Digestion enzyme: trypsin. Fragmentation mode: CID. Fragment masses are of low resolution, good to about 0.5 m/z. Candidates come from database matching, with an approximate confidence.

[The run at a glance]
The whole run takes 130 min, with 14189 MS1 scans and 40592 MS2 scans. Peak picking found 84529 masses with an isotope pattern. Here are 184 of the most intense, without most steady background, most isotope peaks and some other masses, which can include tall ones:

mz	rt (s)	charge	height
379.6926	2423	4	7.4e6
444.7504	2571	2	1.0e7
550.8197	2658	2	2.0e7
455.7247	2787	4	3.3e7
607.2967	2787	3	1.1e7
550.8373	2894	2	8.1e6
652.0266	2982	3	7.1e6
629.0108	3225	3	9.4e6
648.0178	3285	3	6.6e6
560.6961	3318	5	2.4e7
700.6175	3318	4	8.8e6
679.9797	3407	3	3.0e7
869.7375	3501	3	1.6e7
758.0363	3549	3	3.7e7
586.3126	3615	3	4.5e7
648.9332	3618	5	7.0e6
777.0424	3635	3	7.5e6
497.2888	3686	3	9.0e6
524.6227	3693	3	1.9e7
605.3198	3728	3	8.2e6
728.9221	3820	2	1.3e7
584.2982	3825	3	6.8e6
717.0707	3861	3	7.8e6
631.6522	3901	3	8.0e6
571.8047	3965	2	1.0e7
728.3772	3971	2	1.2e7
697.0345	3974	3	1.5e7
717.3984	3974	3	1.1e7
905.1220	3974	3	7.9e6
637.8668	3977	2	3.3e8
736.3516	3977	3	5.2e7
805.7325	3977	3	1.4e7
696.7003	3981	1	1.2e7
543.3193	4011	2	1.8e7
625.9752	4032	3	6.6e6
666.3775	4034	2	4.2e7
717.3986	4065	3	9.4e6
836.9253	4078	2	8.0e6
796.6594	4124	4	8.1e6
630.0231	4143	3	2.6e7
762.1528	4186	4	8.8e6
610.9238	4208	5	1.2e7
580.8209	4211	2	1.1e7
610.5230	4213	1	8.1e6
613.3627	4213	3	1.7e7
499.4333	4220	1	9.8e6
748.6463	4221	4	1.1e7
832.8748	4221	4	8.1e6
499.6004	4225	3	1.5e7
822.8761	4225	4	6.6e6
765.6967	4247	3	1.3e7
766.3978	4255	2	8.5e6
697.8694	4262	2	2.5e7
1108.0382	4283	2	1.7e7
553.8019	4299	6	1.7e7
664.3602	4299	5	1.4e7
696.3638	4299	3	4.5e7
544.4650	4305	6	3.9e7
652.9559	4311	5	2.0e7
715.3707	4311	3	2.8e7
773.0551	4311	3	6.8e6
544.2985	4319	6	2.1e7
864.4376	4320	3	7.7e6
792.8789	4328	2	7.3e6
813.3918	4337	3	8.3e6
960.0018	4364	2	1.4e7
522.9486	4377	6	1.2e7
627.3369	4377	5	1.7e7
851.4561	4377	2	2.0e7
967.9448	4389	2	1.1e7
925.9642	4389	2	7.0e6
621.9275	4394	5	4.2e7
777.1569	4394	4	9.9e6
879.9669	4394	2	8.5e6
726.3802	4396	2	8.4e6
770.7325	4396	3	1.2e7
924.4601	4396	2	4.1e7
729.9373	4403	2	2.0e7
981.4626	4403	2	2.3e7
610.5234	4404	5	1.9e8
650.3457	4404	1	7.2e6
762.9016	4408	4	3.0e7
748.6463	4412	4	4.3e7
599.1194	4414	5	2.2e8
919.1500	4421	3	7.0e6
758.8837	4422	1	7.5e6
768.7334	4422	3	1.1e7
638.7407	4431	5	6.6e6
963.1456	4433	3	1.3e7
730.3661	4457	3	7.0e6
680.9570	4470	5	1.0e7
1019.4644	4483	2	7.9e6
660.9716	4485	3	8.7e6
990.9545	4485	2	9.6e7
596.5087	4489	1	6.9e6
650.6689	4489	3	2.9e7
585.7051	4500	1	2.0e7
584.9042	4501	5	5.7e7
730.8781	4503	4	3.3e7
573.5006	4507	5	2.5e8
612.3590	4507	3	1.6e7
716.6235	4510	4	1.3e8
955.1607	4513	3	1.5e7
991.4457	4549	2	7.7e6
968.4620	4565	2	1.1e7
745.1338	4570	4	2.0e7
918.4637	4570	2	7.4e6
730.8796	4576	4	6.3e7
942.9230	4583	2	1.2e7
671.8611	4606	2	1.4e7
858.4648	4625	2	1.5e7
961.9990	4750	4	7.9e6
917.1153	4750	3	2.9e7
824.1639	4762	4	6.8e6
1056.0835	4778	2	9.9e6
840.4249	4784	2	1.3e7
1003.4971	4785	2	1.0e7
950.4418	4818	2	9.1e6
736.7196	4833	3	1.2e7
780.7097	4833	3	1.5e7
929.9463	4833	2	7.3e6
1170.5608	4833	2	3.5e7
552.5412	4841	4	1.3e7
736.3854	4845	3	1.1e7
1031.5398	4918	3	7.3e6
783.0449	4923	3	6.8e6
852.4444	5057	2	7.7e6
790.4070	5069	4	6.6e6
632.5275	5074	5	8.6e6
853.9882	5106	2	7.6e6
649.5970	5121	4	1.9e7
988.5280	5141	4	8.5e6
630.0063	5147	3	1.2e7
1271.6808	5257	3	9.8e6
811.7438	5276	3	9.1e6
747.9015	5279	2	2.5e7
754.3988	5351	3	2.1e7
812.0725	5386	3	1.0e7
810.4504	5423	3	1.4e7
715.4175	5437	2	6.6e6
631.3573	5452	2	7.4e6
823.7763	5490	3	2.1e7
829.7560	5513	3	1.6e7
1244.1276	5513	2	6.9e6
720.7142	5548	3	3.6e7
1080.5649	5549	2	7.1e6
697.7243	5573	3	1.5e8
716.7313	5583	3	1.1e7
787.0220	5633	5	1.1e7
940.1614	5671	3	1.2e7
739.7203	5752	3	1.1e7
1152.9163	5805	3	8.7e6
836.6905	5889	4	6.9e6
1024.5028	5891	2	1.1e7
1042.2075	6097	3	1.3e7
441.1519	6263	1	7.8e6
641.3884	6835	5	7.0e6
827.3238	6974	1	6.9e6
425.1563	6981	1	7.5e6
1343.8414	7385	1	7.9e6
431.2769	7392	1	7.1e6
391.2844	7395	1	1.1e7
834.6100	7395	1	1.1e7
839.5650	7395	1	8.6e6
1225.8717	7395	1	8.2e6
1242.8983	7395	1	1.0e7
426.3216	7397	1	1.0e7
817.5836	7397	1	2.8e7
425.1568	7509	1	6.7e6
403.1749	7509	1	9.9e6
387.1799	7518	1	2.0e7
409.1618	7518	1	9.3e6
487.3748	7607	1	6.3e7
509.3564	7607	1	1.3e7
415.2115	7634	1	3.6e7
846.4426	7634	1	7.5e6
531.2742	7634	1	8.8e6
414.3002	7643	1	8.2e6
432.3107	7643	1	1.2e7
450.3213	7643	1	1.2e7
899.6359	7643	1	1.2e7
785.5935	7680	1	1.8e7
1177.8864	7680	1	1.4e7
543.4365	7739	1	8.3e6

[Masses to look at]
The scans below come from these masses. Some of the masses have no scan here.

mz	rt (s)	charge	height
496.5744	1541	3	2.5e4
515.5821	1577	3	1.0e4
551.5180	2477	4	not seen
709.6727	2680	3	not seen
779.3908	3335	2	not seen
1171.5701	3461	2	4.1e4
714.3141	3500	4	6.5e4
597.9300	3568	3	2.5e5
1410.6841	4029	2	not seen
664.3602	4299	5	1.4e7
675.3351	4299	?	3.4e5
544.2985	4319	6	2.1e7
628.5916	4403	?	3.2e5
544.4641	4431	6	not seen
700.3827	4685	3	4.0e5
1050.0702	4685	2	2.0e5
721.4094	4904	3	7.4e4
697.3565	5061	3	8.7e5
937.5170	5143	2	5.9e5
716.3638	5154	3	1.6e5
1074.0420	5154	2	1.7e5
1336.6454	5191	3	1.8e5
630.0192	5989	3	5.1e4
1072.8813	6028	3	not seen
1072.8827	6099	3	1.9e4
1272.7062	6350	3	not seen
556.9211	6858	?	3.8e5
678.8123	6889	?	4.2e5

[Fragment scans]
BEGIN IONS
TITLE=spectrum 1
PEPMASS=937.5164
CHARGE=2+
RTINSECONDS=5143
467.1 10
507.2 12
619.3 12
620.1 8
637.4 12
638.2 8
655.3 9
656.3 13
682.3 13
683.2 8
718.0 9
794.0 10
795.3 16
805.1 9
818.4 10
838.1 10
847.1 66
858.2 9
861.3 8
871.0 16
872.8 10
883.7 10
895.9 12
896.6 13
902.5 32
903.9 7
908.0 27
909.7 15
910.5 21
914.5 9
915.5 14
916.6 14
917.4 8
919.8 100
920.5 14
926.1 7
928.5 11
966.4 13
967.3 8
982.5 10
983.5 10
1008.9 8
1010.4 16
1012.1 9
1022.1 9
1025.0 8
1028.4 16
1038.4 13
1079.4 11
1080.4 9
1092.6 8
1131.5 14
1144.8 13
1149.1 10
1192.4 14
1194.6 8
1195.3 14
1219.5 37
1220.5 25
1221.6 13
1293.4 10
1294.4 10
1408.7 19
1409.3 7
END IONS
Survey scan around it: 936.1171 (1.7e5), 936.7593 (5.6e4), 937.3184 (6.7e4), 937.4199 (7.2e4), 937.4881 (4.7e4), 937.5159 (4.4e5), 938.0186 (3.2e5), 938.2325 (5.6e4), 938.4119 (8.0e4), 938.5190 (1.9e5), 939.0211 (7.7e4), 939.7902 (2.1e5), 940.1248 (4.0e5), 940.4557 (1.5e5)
Peak assignments: 682.3 -> y6, 795.3 -> y7 +L, 1219.5 -> y11, 467.1 -> b5, 655.3 -> b7 +ST, 966.4 -> b10 +PTL, 1079.4 -> b11 +L, 1192.4 -> b12 +L, 1293.4 -> b13 +T, 507.2 -> y4-NH3, 928.5 -> precursor-H2O(2+), 967.3 -> b10 M+1, 1080.4 -> b11 M+1, 1220.5 -> y11 M+1, 1294.4 -> b13 M+1
Peptide matches:
1. GPQALSTPTLLLTGTQLY (confidence 0.85)
2. other (confidence 0.15)

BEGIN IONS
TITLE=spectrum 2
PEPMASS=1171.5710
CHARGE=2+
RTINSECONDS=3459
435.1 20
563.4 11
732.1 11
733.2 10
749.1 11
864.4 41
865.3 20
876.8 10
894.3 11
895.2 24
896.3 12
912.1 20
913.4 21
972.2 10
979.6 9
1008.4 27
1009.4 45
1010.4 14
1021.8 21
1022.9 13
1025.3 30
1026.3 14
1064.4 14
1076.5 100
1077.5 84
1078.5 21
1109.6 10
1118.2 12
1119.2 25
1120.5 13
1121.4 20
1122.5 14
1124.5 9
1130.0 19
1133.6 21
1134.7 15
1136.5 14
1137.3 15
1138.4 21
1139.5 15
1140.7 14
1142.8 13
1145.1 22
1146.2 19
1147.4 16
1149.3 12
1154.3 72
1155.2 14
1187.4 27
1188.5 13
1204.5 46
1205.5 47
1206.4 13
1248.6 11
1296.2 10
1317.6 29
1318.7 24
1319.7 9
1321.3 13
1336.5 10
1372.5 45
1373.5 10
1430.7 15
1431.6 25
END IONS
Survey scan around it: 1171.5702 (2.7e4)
Peak assignments: 435.1 -> y3 +PYR, 563.4 -> y4 +K, 864.4 -> y7 +TSI, 1076.5 -> y9 +PD, 1204.5 -> y10 +Q, 1317.6 -> y11 +I, 1430.7 -> y12 +L, 749.1 -> b7, 912.1 -> b8 +Y, 1025.3 -> b9 +L, 1138.4 -> b10 +I, 894.3 -> b8-H2O, 865.3 -> y7 M+1, 1026.3 -> b9 M+1, 1077.5 -> y9 M+1, 1139.5 -> b10 M+1, 1318.7 -> y11 M+1
Peptide matches:
1. GGE[+57.0215]TSEMYLIQPDTSIKPYR (confidence 0.25)
2. [+57.0215]-GGETSEMYLIQPDTSIKPYR (confidence 0.15)
3. GGETSEM[+57.0215]YLIQPDTSIKPYR (confidence 0.10)
4. GGETSE[+57.0215]MYLIQPDTSIKPYR (confidence 0.05)
5. other (confidence 0.45)
The doubt is over which residue is modified.

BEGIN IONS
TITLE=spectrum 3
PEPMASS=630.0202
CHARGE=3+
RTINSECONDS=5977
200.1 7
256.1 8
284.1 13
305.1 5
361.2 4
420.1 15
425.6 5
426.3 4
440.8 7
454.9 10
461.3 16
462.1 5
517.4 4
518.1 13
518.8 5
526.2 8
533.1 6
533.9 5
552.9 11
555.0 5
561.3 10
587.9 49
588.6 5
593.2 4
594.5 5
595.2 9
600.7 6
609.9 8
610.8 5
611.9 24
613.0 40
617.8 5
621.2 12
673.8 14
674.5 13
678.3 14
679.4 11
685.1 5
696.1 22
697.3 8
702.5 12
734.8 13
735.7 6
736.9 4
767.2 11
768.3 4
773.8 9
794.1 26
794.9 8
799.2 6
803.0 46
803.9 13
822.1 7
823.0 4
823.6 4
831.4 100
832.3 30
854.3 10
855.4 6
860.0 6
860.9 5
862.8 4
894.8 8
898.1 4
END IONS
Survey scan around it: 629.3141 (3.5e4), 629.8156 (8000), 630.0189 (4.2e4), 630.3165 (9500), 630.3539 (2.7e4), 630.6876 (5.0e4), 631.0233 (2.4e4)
Peak assignments: none made
Peptide matches: unknown

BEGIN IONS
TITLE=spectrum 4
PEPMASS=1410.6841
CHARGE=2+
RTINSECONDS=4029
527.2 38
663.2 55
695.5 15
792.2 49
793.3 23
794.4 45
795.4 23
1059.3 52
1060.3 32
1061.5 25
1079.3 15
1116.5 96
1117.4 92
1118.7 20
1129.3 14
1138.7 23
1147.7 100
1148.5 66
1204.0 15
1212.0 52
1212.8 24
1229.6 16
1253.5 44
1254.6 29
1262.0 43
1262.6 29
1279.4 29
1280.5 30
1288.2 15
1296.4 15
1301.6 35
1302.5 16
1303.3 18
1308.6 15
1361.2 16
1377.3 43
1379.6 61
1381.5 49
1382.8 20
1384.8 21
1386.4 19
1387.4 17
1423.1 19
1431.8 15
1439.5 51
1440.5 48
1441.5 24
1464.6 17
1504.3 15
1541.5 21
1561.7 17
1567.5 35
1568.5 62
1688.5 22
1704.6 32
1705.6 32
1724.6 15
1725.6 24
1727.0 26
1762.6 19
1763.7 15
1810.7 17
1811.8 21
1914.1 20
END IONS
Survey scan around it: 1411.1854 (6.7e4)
Peak assignments: 663.2 -> y6, 792.2 -> y7 +E, 1059.3 -> y10 +PGI, 1116.5 -> y11 +G, 1279.4 -> y12 +Y, 1439.5 -> y13 +C[+57.0215], 1567.5 -> y14 +Q, 1810.7 -> y17 +SGV, 1147.7 -> y22(2+), 1212.0 -> y23(2+) +E, 1262.0 -> y24(2+) +V, 527.2 -> b4, 794.4 -> b7 +PAV, 1253.5 -> b12, 1381.5 -> b13 +Q, 1541.5 -> b14 +C[+57.0215], 1704.6 -> b15 +Y, 1079.3 -> b10-H2O, 793.3 -> y7 M+1, 795.4 -> b7 M+1, 1060.3 -> y10 M+1, 1254.6 -> b12 M+1, 1440.5 -> y13 M+1, 1705.6 -> b15 M+1, 1811.8 -> y17 M+1
Peptide matches:
1. [+57.0215]-LQVEPAVDTSGVQC[+57.0215]YGPGIEGQGVFR (confidence 0.75)
2. other (confidence 0.25)

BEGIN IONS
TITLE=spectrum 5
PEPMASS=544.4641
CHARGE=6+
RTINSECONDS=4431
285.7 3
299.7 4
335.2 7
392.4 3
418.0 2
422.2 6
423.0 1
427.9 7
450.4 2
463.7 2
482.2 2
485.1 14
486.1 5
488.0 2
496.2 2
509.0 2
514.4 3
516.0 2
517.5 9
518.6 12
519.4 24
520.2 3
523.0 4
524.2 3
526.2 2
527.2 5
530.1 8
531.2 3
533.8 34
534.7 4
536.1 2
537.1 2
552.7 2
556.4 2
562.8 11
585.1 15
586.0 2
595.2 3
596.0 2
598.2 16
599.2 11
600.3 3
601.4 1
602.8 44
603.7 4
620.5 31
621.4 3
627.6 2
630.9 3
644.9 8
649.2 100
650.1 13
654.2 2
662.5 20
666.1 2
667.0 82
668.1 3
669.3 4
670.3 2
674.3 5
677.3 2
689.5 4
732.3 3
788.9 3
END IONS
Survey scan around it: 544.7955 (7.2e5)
Peak assignments: none made
Peptide matches: no reliable match

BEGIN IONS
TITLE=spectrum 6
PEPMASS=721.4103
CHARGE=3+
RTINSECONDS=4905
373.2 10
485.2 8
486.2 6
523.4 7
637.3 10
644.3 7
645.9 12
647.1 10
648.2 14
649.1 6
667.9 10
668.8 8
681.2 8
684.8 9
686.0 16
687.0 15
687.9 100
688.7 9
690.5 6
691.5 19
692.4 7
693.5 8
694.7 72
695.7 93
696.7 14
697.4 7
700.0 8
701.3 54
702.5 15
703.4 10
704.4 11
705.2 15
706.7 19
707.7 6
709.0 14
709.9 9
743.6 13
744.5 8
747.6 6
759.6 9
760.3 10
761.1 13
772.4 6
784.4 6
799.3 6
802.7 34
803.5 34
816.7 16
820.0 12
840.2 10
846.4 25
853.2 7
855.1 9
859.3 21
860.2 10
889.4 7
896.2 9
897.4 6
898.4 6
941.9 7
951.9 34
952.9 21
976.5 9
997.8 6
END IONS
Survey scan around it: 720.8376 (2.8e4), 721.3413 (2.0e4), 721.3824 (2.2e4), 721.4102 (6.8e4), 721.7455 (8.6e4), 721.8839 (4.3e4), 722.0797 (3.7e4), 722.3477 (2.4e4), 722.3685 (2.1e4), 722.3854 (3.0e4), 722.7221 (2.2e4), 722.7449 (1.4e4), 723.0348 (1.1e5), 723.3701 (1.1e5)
Peak assignments: 485.2 -> y4, 648.2 -> y5 +Y, 761.1 -> y6 +I, 889.4 -> y7 +Q, 802.7 -> y13(2+), 859.3 -> y14(2+) +L, 637.3 -> b11(2+), 701.3 -> b12(2+) +Q, 951.9 -> b16(2+) or y16(2+), 649.1 -> y5 M+1
Peptide matches:
1. FLNALSLNMIRQIYPQLK (confidence 0.99)

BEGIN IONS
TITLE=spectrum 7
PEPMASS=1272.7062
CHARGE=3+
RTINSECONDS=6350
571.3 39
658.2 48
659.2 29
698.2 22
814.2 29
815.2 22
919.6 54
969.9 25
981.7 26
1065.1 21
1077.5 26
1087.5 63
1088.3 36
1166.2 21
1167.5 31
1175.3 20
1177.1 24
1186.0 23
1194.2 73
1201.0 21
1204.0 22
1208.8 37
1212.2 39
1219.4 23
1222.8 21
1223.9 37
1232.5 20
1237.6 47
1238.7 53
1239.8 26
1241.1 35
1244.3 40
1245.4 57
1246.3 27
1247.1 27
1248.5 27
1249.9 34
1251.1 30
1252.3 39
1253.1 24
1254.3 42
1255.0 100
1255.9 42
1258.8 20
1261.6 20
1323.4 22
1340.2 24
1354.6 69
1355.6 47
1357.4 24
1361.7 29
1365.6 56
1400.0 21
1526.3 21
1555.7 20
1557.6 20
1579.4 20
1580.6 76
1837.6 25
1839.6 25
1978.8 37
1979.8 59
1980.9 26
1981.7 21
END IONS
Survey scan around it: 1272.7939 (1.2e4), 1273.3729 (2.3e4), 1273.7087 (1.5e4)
Peak assignments: 571.3 -> y6, 658.2 -> y7 +S, 814.2 -> y9 +GV, 1087.5 -> y11 +C[+57.0215]I, 1354.6 -> y14 +PAV, 1837.6 -> y19, 919.6 -> y19(2+), 969.9 -> y20(2+) +T, 1077.5 -> y22(2+) +LT, 698.2 -> b6, 1365.6 -> b26(2+), 1248.5 -> y25-H2O(2+), 1166.2 -> b22-H2O(2+), 1222.8 -> b23-H2O(2+), 1175.3 -> b22(2+) or y24-H2O(2+), 1088.3 -> y11 M+1
Peptide matches:
1. QVLFPLPTPLPVFTLLTTPGSELPAVC[+57.0215]IGVSPGQAAK (confidence 0.90)

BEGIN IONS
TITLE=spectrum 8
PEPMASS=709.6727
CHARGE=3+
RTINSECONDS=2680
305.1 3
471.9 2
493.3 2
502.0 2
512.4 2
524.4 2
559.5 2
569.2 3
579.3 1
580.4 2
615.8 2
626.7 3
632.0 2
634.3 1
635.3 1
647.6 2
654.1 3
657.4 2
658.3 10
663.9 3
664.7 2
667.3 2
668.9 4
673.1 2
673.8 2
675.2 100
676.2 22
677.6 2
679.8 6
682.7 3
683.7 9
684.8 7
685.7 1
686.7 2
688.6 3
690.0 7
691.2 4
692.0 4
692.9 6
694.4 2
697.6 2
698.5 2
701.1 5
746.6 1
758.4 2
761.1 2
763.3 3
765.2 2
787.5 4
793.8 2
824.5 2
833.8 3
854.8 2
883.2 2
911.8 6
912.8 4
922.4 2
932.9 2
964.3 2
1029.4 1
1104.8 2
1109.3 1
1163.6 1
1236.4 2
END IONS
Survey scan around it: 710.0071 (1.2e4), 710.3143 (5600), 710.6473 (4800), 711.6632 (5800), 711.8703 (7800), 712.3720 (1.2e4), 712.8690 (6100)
Peak assignments: 305.1 -> y3 +TGK, 763.3 -> y7, 569.2 -> b8(2+), 682.7 -> b10(2+) +VK, 911.8 -> b14(2+)
Peptide matches:
1. [+57.0215]-YC[+57.0215]RDDIEQVKELTDTGK (confidence 0.20)
2. YC[+57.0215]RD[+57.0215]DIEQVKELTDTGK (confidence 0.05)
3. YC[+57.0215]RDDIE[+57.0215]QVKELTDTGK (confidence 0.05)
4. other (confidence 0.70)
The doubt is over which residue is modified.

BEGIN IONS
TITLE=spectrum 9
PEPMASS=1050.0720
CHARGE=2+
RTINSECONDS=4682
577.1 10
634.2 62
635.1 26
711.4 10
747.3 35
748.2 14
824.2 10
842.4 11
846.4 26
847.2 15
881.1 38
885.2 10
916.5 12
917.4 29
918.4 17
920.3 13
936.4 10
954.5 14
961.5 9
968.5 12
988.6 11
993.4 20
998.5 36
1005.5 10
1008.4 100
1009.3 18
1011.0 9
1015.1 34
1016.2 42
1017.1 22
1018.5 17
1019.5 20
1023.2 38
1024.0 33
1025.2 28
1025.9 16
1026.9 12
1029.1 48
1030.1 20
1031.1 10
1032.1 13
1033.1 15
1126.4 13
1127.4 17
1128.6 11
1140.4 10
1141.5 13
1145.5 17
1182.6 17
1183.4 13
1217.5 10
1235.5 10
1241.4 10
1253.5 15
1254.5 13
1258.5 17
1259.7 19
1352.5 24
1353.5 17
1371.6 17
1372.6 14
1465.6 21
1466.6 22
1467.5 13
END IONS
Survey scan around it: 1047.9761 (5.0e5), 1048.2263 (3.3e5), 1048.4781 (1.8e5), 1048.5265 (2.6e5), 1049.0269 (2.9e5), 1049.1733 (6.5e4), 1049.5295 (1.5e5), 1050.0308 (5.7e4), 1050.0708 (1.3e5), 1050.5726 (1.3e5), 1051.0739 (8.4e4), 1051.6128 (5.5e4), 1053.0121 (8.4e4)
Peak assignments: 577.1 -> y6, 634.2 -> y7 +G, 747.3 -> y8 +I, 846.4 -> y9 +V, 917.4 -> y10 +A, 1145.5 -> y12 +EV, 1258.5 -> y13 +L, 1371.6 -> y14 +I, 954.5 -> b10, 1182.6 -> b12 +EV, 1253.5 -> b13 +A, 1352.5 -> b14 +V, 1465.6 -> b15 +I, 824.2 -> b9-NH3, 936.4 -> b10-H2O, 1235.5 -> b13-H2O, 635.1 -> y7 M+1, 748.2 -> y8 M+1, 918.4 -> y10 M+1, 1183.4 -> b12 M+1, 1254.5 -> b13 M+1, 1353.5 -> b14 M+1, 1372.6 -> y14 M+1, 1466.6 -> b15 M+1
Peptide matches:
1. AISAAENAILEVAVIGQSGTGK (confidence 0.90)

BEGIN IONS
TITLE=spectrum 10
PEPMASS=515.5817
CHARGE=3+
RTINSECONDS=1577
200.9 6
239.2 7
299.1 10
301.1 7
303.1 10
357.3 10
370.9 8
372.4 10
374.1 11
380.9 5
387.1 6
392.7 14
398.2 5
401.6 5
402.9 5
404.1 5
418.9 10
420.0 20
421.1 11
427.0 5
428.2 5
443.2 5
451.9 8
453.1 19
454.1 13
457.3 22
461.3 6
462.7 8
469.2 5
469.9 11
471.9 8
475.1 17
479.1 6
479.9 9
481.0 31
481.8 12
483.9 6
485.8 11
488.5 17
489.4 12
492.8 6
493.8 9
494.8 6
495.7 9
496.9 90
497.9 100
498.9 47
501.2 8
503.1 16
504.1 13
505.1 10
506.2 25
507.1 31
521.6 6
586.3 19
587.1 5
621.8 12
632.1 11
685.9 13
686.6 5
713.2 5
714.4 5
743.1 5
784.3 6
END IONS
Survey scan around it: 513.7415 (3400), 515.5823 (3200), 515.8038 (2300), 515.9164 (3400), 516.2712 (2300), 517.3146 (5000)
Peak assignments: 303.1 -> y2 +QR, 374.1 -> y3 +A, 503.1 -> y4 +E, 632.1 -> y5 +E, 481.0 -> y8(2+) +EAE, 713.2 -> b5, 357.3 -> b5(2+), 784.3 -> b6 +A, 392.7 -> b6(2+), 457.3 -> b7(2+) +E, 586.3 -> b9(2+) +EE, 621.8 -> b10(2+) +A, 685.9 -> b11(2+) +Q
Peptide matches:
1. [+57.0215]-RQLEEAEEEAQR (confidence 0.60)
2. RQLE[+57.0215]EAEEEAQR (confidence 0.20)
3. RQLEE[+57.0215]AEEEAQR (confidence 0.10)
The doubt is over which residue is modified.

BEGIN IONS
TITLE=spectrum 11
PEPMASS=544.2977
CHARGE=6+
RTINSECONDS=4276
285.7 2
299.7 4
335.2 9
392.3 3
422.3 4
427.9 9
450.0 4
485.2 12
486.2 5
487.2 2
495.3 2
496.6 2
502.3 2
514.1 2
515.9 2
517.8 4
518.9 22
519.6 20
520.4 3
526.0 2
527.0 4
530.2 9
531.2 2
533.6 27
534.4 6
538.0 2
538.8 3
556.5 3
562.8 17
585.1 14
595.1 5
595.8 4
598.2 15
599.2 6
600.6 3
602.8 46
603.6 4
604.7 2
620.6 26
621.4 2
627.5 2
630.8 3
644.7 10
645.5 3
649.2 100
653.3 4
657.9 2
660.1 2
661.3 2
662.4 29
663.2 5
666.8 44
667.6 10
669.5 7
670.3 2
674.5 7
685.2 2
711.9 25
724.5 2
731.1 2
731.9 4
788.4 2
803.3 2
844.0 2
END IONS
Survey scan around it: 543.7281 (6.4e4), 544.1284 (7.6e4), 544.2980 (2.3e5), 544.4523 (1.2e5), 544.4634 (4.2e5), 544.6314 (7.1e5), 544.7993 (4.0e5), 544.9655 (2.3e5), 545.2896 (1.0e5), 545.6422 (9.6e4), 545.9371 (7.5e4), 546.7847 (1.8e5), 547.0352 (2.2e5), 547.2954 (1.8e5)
Peak assignments: 562.8 -> y16(3+), 485.2 -> b5, 598.2 -> b6 +L, 669.5 -> b7 +A, 335.2 -> b7(2+), 427.9 -> b9(2+) +NA, 788.4 -> b16(2+), 486.2 -> b5 M+1, 599.2 -> b6 M+1, 670.3 -> b7 M+1
Peptide matches:
1. KVADALANAAGHLDDLPGALSALSDLHAHKLR (confidence 0.90)

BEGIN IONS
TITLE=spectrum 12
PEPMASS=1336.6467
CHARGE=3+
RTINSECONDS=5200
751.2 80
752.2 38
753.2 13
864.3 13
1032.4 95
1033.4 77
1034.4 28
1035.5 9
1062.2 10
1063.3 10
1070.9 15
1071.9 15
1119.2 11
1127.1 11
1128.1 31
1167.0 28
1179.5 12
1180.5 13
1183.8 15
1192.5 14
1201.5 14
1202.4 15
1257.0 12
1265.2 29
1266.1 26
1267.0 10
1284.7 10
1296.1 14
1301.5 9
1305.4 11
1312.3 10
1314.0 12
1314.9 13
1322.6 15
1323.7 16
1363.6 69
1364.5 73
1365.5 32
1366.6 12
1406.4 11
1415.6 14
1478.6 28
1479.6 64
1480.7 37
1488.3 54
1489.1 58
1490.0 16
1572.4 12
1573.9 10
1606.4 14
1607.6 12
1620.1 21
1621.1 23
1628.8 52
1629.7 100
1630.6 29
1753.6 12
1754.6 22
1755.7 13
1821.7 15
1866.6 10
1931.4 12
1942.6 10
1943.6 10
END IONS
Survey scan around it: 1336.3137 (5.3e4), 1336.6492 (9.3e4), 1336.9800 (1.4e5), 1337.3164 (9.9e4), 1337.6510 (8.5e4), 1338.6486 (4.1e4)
Peak assignments: 751.2 -> y7, 864.3 -> y8 +L, 1032.4 -> y10 +PA, 1179.5 -> y11 +F, 1363.6 -> y13 +PS, 1478.6 -> y14 +D, 1753.6 -> y16 +FQ, 1866.6 -> y17 +L, 1201.5 -> b20(2+), 1265.2 -> b21(2+) +Q, 1322.6 -> b22(2+) +D, 1488.3 -> b25(2+) +PSF, 1572.4 -> b27(2+) +PA, 1628.8 -> b28(2+) +L, 1931.4 -> b34(2+), 1070.9 -> b18(2+) or y29(3+), 752.2 -> y7 M+1, 1364.5 -> y13 M+1
Peptide matches:
1. YLNQDYETLRNEC[+57.0215]LEAGALFQDPSFPALPSSLGYK via the M+1 peak (confidence 0.90)

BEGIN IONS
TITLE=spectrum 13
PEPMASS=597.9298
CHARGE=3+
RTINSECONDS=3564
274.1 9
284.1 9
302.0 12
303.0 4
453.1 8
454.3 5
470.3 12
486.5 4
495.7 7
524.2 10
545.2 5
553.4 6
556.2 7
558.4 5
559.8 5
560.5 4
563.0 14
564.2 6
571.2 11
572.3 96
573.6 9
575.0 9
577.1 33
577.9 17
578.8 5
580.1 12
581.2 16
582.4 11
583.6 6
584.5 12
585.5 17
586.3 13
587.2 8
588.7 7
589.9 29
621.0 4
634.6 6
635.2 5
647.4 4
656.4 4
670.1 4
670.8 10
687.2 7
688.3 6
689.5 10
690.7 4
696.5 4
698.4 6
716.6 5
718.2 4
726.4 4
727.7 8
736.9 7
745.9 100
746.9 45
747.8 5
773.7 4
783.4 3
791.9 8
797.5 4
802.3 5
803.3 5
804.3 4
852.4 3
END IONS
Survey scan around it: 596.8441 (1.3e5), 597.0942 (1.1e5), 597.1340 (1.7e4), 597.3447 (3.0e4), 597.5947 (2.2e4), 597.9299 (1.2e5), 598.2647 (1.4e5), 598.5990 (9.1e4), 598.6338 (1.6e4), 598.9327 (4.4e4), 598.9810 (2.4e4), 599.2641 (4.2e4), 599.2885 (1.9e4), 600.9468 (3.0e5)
Peak assignments: 453.1 -> y3 +MFR, 524.2 -> y4 +A, 687.2 -> y5 +Y, 802.3 -> y6 +D, 745.9 -> y13(2+), 302.0 -> b2 +DW, 495.7 -> b9(2+), 284.1 -> b2-H2O, 274.1 -> a2
Peptide matches:
1. DWN[+0.9840]GRTSTADYAMFR (confidence 0.55)
2. other (confidence 0.45)

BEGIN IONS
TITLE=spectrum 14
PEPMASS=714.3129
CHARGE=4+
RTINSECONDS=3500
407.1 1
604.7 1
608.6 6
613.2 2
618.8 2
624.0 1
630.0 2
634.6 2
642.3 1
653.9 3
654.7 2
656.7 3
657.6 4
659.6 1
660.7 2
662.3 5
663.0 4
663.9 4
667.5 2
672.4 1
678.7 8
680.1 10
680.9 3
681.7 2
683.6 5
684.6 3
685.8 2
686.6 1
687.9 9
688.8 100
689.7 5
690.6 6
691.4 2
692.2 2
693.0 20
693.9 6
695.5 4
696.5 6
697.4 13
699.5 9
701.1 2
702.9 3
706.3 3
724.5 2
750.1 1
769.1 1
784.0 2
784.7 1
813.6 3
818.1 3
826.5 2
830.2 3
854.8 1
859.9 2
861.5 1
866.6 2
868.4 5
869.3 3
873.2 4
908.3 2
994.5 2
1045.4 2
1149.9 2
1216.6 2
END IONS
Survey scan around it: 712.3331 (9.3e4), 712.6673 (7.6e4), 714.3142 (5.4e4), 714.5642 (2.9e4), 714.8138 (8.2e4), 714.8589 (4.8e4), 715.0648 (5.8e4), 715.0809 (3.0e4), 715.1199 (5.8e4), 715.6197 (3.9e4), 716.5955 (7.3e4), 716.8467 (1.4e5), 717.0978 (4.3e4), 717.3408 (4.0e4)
Peak assignments: none made
Peptide matches: no peptide assigned

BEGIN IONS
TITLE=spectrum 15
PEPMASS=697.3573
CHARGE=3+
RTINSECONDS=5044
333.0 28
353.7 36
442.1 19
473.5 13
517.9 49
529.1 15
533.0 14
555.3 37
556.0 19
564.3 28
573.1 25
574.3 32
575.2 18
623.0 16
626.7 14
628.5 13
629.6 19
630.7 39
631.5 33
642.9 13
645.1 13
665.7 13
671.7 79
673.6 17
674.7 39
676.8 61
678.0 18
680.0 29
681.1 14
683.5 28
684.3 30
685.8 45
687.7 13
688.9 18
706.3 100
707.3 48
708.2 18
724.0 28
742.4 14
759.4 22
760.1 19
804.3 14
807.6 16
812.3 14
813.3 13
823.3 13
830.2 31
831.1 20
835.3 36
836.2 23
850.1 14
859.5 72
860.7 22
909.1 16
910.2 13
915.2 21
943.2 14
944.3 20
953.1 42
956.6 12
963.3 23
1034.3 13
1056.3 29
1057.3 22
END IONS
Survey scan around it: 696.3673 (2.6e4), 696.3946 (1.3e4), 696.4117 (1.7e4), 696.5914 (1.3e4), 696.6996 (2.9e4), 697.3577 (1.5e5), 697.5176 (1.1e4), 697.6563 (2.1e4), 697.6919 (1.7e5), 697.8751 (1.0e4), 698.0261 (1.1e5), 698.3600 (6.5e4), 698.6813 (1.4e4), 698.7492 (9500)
Peak assignments: 333.0 -> y3 +ASR, 706.3 -> y6 +PYL, 353.7 -> y6(2+), 835.3 -> y7 +E, 963.3 -> y8 +Q, 1034.3 -> y9 +A, 517.9 -> y9(2+), 574.3 -> y10(2+) +I, 630.7 -> y11(2+) +L, 724.0 -> y12(2+) +W, 759.4 -> y13(2+) +A, 859.5 -> y15(2+) +AE, 909.1 -> y16(2+) +V, 573.1 -> b6, 830.2 -> b8 +AW, 943.2 -> b9 +L, 1056.3 -> b10 +I, 529.1 -> b10(2+), 564.3 -> b11(2+) +A, 555.3 -> b11-H2O(2+), 707.3 -> y6 M+1, 831.1 -> b8 M+1, 836.2 -> y7 M+1, 1057.3 -> b10 M+1
Peptide matches:
1. DASVAEAWLIAQEPYLASR (confidence 0.99)

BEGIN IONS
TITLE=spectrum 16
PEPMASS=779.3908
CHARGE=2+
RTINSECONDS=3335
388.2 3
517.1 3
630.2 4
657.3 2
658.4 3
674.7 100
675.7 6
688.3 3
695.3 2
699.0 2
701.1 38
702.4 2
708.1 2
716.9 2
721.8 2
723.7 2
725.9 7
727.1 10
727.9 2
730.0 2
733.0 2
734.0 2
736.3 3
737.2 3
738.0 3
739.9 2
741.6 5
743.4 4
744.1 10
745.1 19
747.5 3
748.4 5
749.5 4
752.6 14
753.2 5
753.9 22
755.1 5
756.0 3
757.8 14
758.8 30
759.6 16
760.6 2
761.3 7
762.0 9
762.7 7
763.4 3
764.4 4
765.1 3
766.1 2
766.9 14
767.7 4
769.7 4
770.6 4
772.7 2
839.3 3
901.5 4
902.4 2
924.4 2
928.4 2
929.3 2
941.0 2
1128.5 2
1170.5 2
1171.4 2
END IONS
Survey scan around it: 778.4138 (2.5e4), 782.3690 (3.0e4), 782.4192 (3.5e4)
Peak assignments: 388.2 -> y4, 517.1 -> y5 +E, 630.2 -> y6 +I, 701.1 -> y7 +A, 657.3 -> b7, 744.1 -> b8 +S, 928.4 -> b10 +LA, 1170.5 -> b12 +IE, 839.3 -> b9-H2O, 1171.4 -> b12 M+1
Peptide matches:
1. [+57.0215]-DAGEGGLSLAIEGPSK (confidence 0.30)
2. other (confidence 0.70)

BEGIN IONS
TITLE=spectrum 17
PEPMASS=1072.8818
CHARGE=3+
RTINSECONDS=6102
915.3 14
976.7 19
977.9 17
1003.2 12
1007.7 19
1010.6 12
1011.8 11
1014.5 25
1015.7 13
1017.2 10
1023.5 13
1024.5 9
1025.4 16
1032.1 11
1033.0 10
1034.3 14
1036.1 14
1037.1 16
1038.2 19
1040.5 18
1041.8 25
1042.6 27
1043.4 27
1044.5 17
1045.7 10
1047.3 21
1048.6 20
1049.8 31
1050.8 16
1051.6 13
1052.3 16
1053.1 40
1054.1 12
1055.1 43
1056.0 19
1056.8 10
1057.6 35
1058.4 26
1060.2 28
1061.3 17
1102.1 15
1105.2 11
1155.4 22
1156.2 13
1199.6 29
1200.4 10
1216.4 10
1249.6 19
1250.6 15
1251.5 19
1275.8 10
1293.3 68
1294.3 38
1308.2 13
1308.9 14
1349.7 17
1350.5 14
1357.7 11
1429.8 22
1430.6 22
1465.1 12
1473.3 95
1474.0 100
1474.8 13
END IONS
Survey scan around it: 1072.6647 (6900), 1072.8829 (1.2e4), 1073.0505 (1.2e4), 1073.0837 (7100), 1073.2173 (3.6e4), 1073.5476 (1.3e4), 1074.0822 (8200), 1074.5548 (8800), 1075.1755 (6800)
Peak assignments: 915.3 -> y8, 1014.5 -> y9 +V, 1105.2 -> y21(2+), 1249.6 -> y24(2+) +TST, 1293.3 -> y25(2+) +S, 1349.7 -> y26(2+) +L, 1429.8 -> y27(2+) +C[+57.0215], 1473.3 -> y28(2+) +S, 1102.1 -> b21(2+), 1216.4 -> b23(2+) +VE, 1308.2 -> b25(2+) +AI, 1357.7 -> b26(2+) +V, 1015.7 -> y9 M+1
Peptide matches:
1. [+57.0215]-TLSC[+57.0215]LSTSTDAASVVHSTDLVVEAIVENLK (confidence 0.55)
2. other (confidence 0.45)

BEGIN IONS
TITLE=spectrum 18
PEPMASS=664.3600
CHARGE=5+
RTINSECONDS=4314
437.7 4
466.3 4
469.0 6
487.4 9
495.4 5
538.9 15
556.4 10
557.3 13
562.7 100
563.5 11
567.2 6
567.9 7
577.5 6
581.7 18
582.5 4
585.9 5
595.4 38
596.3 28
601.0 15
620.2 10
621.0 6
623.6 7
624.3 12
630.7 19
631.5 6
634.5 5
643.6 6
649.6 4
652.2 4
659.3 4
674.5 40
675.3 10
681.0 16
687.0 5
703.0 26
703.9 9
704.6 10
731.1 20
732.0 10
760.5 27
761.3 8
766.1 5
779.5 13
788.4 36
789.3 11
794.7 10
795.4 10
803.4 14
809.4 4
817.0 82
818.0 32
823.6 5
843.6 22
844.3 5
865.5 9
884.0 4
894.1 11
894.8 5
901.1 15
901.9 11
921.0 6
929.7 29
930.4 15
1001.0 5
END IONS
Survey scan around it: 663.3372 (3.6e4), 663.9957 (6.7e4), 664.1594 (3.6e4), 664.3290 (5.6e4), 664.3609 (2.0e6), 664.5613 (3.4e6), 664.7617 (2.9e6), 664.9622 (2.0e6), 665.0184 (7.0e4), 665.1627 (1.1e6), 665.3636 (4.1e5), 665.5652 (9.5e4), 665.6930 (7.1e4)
Peak assignments: 624.3 -> y5, 595.4 -> y10(2+), 674.5 -> y12(2+) +SA, 731.1 -> y13(2+) +L, 843.6 -> y16(2+) +PGA, 562.7 -> y16(3+), 803.4 -> y23(3+), 703.0 -> b14(2+), 817.0 -> b16(2+) +DL, 865.5 -> b17(2+) +P, 894.1 -> b18(2+) +G, 929.7 -> b19(2+) +A, 760.5 -> b15(2+) or y21(3+)
Peptide matches:
1. [+57.0215]-KVADALANAAGHLDDLPGALSALSDLHAHKLR (confidence 0.50)
2. KVADALANAAGH[+57.0215]LDDLPGALSALSDLHAHKLR (confidence 0.05)
3. other (confidence 0.45)
The doubt is over which residue is modified.

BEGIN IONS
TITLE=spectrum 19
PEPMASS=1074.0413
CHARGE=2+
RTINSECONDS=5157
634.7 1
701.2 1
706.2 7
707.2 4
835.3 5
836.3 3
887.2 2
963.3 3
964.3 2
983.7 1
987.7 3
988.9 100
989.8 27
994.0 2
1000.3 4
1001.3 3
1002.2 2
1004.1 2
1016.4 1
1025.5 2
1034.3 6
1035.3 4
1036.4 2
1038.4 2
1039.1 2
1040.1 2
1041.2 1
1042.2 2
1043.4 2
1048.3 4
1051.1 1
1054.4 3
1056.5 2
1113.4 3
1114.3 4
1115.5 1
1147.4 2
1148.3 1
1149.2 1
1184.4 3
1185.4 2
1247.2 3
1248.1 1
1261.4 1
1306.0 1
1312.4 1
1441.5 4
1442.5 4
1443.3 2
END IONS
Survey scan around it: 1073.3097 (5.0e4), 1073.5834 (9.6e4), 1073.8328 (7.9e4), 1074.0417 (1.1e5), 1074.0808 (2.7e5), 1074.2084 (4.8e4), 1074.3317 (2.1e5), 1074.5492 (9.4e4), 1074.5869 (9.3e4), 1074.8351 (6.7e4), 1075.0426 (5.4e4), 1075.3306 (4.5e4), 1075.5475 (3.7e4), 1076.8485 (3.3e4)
Peak assignments: 706.2 -> y6, 835.3 -> y7 +E, 963.3 -> y8 +Q, 1034.3 -> y9 +A, 887.2 -> b8, 1000.3 -> b9 +L, 1113.4 -> b10 +I, 1184.4 -> b11 +A, 1441.5 -> b13 +QE, 707.2 -> y6 M+1, 836.3 -> y7 M+1, 964.3 -> y8 M+1, 1035.3 -> y9 M+1, 1185.4 -> b11 M+1, 1442.5 -> b13 M+1
Peptide matches:
1. [+57.0215]-DASVAEAWLIAQEPYLASR (confidence 0.35)
2. other (confidence 0.65)

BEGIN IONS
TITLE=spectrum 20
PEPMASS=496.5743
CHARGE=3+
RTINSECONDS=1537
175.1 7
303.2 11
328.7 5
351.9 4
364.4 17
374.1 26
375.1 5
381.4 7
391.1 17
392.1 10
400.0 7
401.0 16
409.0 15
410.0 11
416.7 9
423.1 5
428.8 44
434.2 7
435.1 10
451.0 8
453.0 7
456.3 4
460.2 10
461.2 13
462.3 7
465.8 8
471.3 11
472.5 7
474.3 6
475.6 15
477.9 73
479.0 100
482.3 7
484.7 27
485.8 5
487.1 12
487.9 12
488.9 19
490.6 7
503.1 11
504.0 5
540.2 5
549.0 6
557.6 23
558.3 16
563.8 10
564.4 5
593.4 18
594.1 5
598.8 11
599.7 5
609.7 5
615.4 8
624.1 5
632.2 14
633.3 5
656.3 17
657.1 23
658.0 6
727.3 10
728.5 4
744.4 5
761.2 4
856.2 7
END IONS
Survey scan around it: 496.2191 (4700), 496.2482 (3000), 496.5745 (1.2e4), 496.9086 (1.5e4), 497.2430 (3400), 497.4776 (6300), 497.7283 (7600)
Peak assignments: 175.1 -> y1 +R, 303.2 -> y2 +Q, 374.1 -> y3 +A, 503.1 -> y4 +E, 632.2 -> y5 +E, 761.2 -> y6 +E, 416.7 -> y7(2+) +A, 656.3 -> b5, 328.7 -> b5(2+), 727.3 -> b6 +A, 364.4 -> b6(2+), 428.8 -> b7(2+) +E, 557.6 -> b9(2+) +EE, 593.4 -> b10(2+) or y10-H2O(2+), 657.1 -> b11(2+) or y11-H2O(2+), 375.1 -> y3 M+1, 504.0 -> y4 M+1, 633.3 -> y5 M+1
Peptide matches:
1. RQLEEAEEEAQR (confidence 0.99)

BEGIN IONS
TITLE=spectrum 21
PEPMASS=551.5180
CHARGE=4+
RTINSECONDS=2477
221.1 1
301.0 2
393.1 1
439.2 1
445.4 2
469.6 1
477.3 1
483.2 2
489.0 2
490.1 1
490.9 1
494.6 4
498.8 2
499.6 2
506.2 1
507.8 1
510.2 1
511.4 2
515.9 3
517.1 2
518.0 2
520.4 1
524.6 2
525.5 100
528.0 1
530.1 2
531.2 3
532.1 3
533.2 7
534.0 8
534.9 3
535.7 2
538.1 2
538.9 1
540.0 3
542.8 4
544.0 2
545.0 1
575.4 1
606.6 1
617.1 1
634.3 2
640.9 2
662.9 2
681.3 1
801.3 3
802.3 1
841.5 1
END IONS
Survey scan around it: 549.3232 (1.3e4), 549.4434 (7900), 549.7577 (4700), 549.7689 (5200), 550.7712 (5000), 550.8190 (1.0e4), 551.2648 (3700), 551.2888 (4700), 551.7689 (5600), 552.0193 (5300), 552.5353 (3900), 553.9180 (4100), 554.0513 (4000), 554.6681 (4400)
Peak assignments: none made
Peptide matches: unidentified

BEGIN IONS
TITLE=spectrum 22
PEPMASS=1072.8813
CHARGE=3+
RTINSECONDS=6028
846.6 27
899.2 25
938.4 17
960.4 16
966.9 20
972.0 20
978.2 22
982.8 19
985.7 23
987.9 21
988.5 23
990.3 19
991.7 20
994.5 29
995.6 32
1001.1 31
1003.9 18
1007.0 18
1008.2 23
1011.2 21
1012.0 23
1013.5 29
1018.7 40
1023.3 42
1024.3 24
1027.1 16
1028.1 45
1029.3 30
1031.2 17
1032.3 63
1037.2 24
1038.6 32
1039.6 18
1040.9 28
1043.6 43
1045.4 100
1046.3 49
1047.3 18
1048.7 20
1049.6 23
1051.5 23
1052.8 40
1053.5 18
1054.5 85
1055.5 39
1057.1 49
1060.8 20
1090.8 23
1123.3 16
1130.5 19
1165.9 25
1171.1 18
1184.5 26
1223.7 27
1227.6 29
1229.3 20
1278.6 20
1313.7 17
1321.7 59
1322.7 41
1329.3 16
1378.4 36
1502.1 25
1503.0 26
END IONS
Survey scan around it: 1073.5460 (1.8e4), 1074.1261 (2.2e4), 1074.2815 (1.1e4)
Peak assignments: 1012.0 -> y19(2+), 1184.5 -> y22(2+) +TD[+57.0215]A, 1227.6 -> y23(2+) +S, 1321.7 -> y25(2+) +ST, 1378.4 -> y26(2+) +L, 1502.1 -> y28(2+) +SC[+57.0215], 938.4 -> b18(2+), 1052.8 -> b20(2+) +DL
Peptide matches:
1. TLSC[+57.0215]LSTSTD[+57.0215]AASVVHSTDLVVEAIVENLK (confidence 0.15)
2. TLSC[+57.0215]LSTSTDAASVVH[+57.0215]STDLVVEAIVENLK (confidence 0.05)
3. TLSC[+57.0215]LSTSTDAASVVHSTDLVVEAIVE[+57.0215]NLK (confidence 0.05)
4. other (confidence 0.75)
The doubt is over which residue is modified.

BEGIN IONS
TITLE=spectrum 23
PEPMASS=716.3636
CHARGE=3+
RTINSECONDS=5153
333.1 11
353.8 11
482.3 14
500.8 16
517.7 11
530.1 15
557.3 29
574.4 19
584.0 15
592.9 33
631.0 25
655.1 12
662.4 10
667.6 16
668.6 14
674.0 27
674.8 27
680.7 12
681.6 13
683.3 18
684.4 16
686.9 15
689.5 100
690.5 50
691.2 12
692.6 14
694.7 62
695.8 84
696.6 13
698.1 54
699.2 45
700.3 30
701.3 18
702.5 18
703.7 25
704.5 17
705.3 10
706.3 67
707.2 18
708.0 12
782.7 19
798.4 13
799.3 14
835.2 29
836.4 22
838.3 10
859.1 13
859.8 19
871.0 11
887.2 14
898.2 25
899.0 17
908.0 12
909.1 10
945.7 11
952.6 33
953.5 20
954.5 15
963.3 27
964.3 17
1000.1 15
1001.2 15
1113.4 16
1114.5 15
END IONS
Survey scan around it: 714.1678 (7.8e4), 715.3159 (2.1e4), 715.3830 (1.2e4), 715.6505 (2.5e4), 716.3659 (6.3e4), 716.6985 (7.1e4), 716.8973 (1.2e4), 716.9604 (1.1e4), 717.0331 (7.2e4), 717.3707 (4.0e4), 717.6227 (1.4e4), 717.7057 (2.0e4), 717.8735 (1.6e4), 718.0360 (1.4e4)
Against scan 15, the neutral mass is about 57.02 Da heavier. Shared peaks include that scan's y3, y6, y6(2+), y7, y8, y9(2+), y10(2+) and y11(2+). Moved by the same mass, divided by the ion's charge: that scan's b8 to 887.2, b10 to 1113.4, b10(2+) to 557.3, b11(2+) to 592.9.
Peak assignments: 333.1 -> y3 +ASR, 706.3 -> y6 +PYL, 353.8 -> y6(2+), 835.2 -> y7 +E, 963.3 -> y8 +Q, 482.3 -> y8(2+), 517.7 -> y9(2+) +A, 574.4 -> y10(2+) +I, 631.0 -> y11(2+) +L, 952.6 -> y17(2+), 887.2 -> b8, 1113.4 -> b10 +LI, 557.3 -> b10(2+), 592.9 -> b11(2+) +A, 908.0 -> b16(2+), 500.8 -> b9(2+) or b5, 707.2 -> y6 M+1, 964.3 -> y8 M+1
Peptide matches:
1. [+57.0215]-DASVAEAWLIAQEPYLASR (confidence 0.60)
2. D[+57.0215]ASVAEAWLIAQEPYLASR (confidence 0.10)
3. other (confidence 0.30)
The doubt is over which residue is modified.

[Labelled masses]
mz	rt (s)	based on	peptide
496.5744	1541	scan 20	RQLEEAEEEAQR
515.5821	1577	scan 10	[+57.0215]-RQLEEAEEEAQR (site uncertain)
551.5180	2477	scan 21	unassigned
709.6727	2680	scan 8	[+57.0215]-YC[+57.0215]RDDIEQVKELTDTGK (only a guess)
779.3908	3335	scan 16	[+57.0215]-DAGEGGLSLAIEGPSK (only a guess)
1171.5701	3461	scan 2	GGE[+57.0215]TSEMYLIQPDTSIKPYR (only a guess)
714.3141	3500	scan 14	unassigned
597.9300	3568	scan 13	DWN[+0.9840]GRTSTADYAMFR (uncertain)
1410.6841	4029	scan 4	[+57.0215]-LQVEPAVDTSGVQC[+57.0215]YGPGIEGQGVFR (uncertain)
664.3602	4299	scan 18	[+57.0215]-KVADALANAAGHLDDLPGALSALSDLHAHKLR (uncertain)
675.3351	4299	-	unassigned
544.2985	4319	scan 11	KVADALANAAGHLDDLPGALSALSDLHAHKLR
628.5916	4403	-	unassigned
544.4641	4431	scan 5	unassigned
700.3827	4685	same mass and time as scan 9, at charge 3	AISAAENAILEVAVIGQSGTGK
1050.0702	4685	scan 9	AISAAENAILEVAVIGQSGTGK
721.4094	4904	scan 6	FLNALSLNMIRQIYPQLK
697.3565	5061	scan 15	DASVAEAWLIAQEPYLASR
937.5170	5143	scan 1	GPQALSTPTLLLTGTQLY
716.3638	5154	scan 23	[+57.0215]-DASVAEAWLIAQEPYLASR (uncertain)
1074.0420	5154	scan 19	[+57.0215]-DASVAEAWLIAQEPYLASR (only a guess)
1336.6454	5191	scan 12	YLNQDYETLRNEC[+57.0215]LEAGALFQDPSFPALPSSLGYK via the M+1 peak
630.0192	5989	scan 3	unassigned
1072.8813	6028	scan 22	TLSC[+57.0215]LSTSTD[+57.0215]AASVVHSTDLVVEAIVENLK (only a guess)
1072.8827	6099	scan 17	[+57.0215]-TLSC[+57.0215]LSTSTDAASVVHSTDLVVEAIVENLK (uncertain)
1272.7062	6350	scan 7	QVLFPLPTPLPVFTLLTTPGSELPAVC[+57.0215]IGVSPGQAAK
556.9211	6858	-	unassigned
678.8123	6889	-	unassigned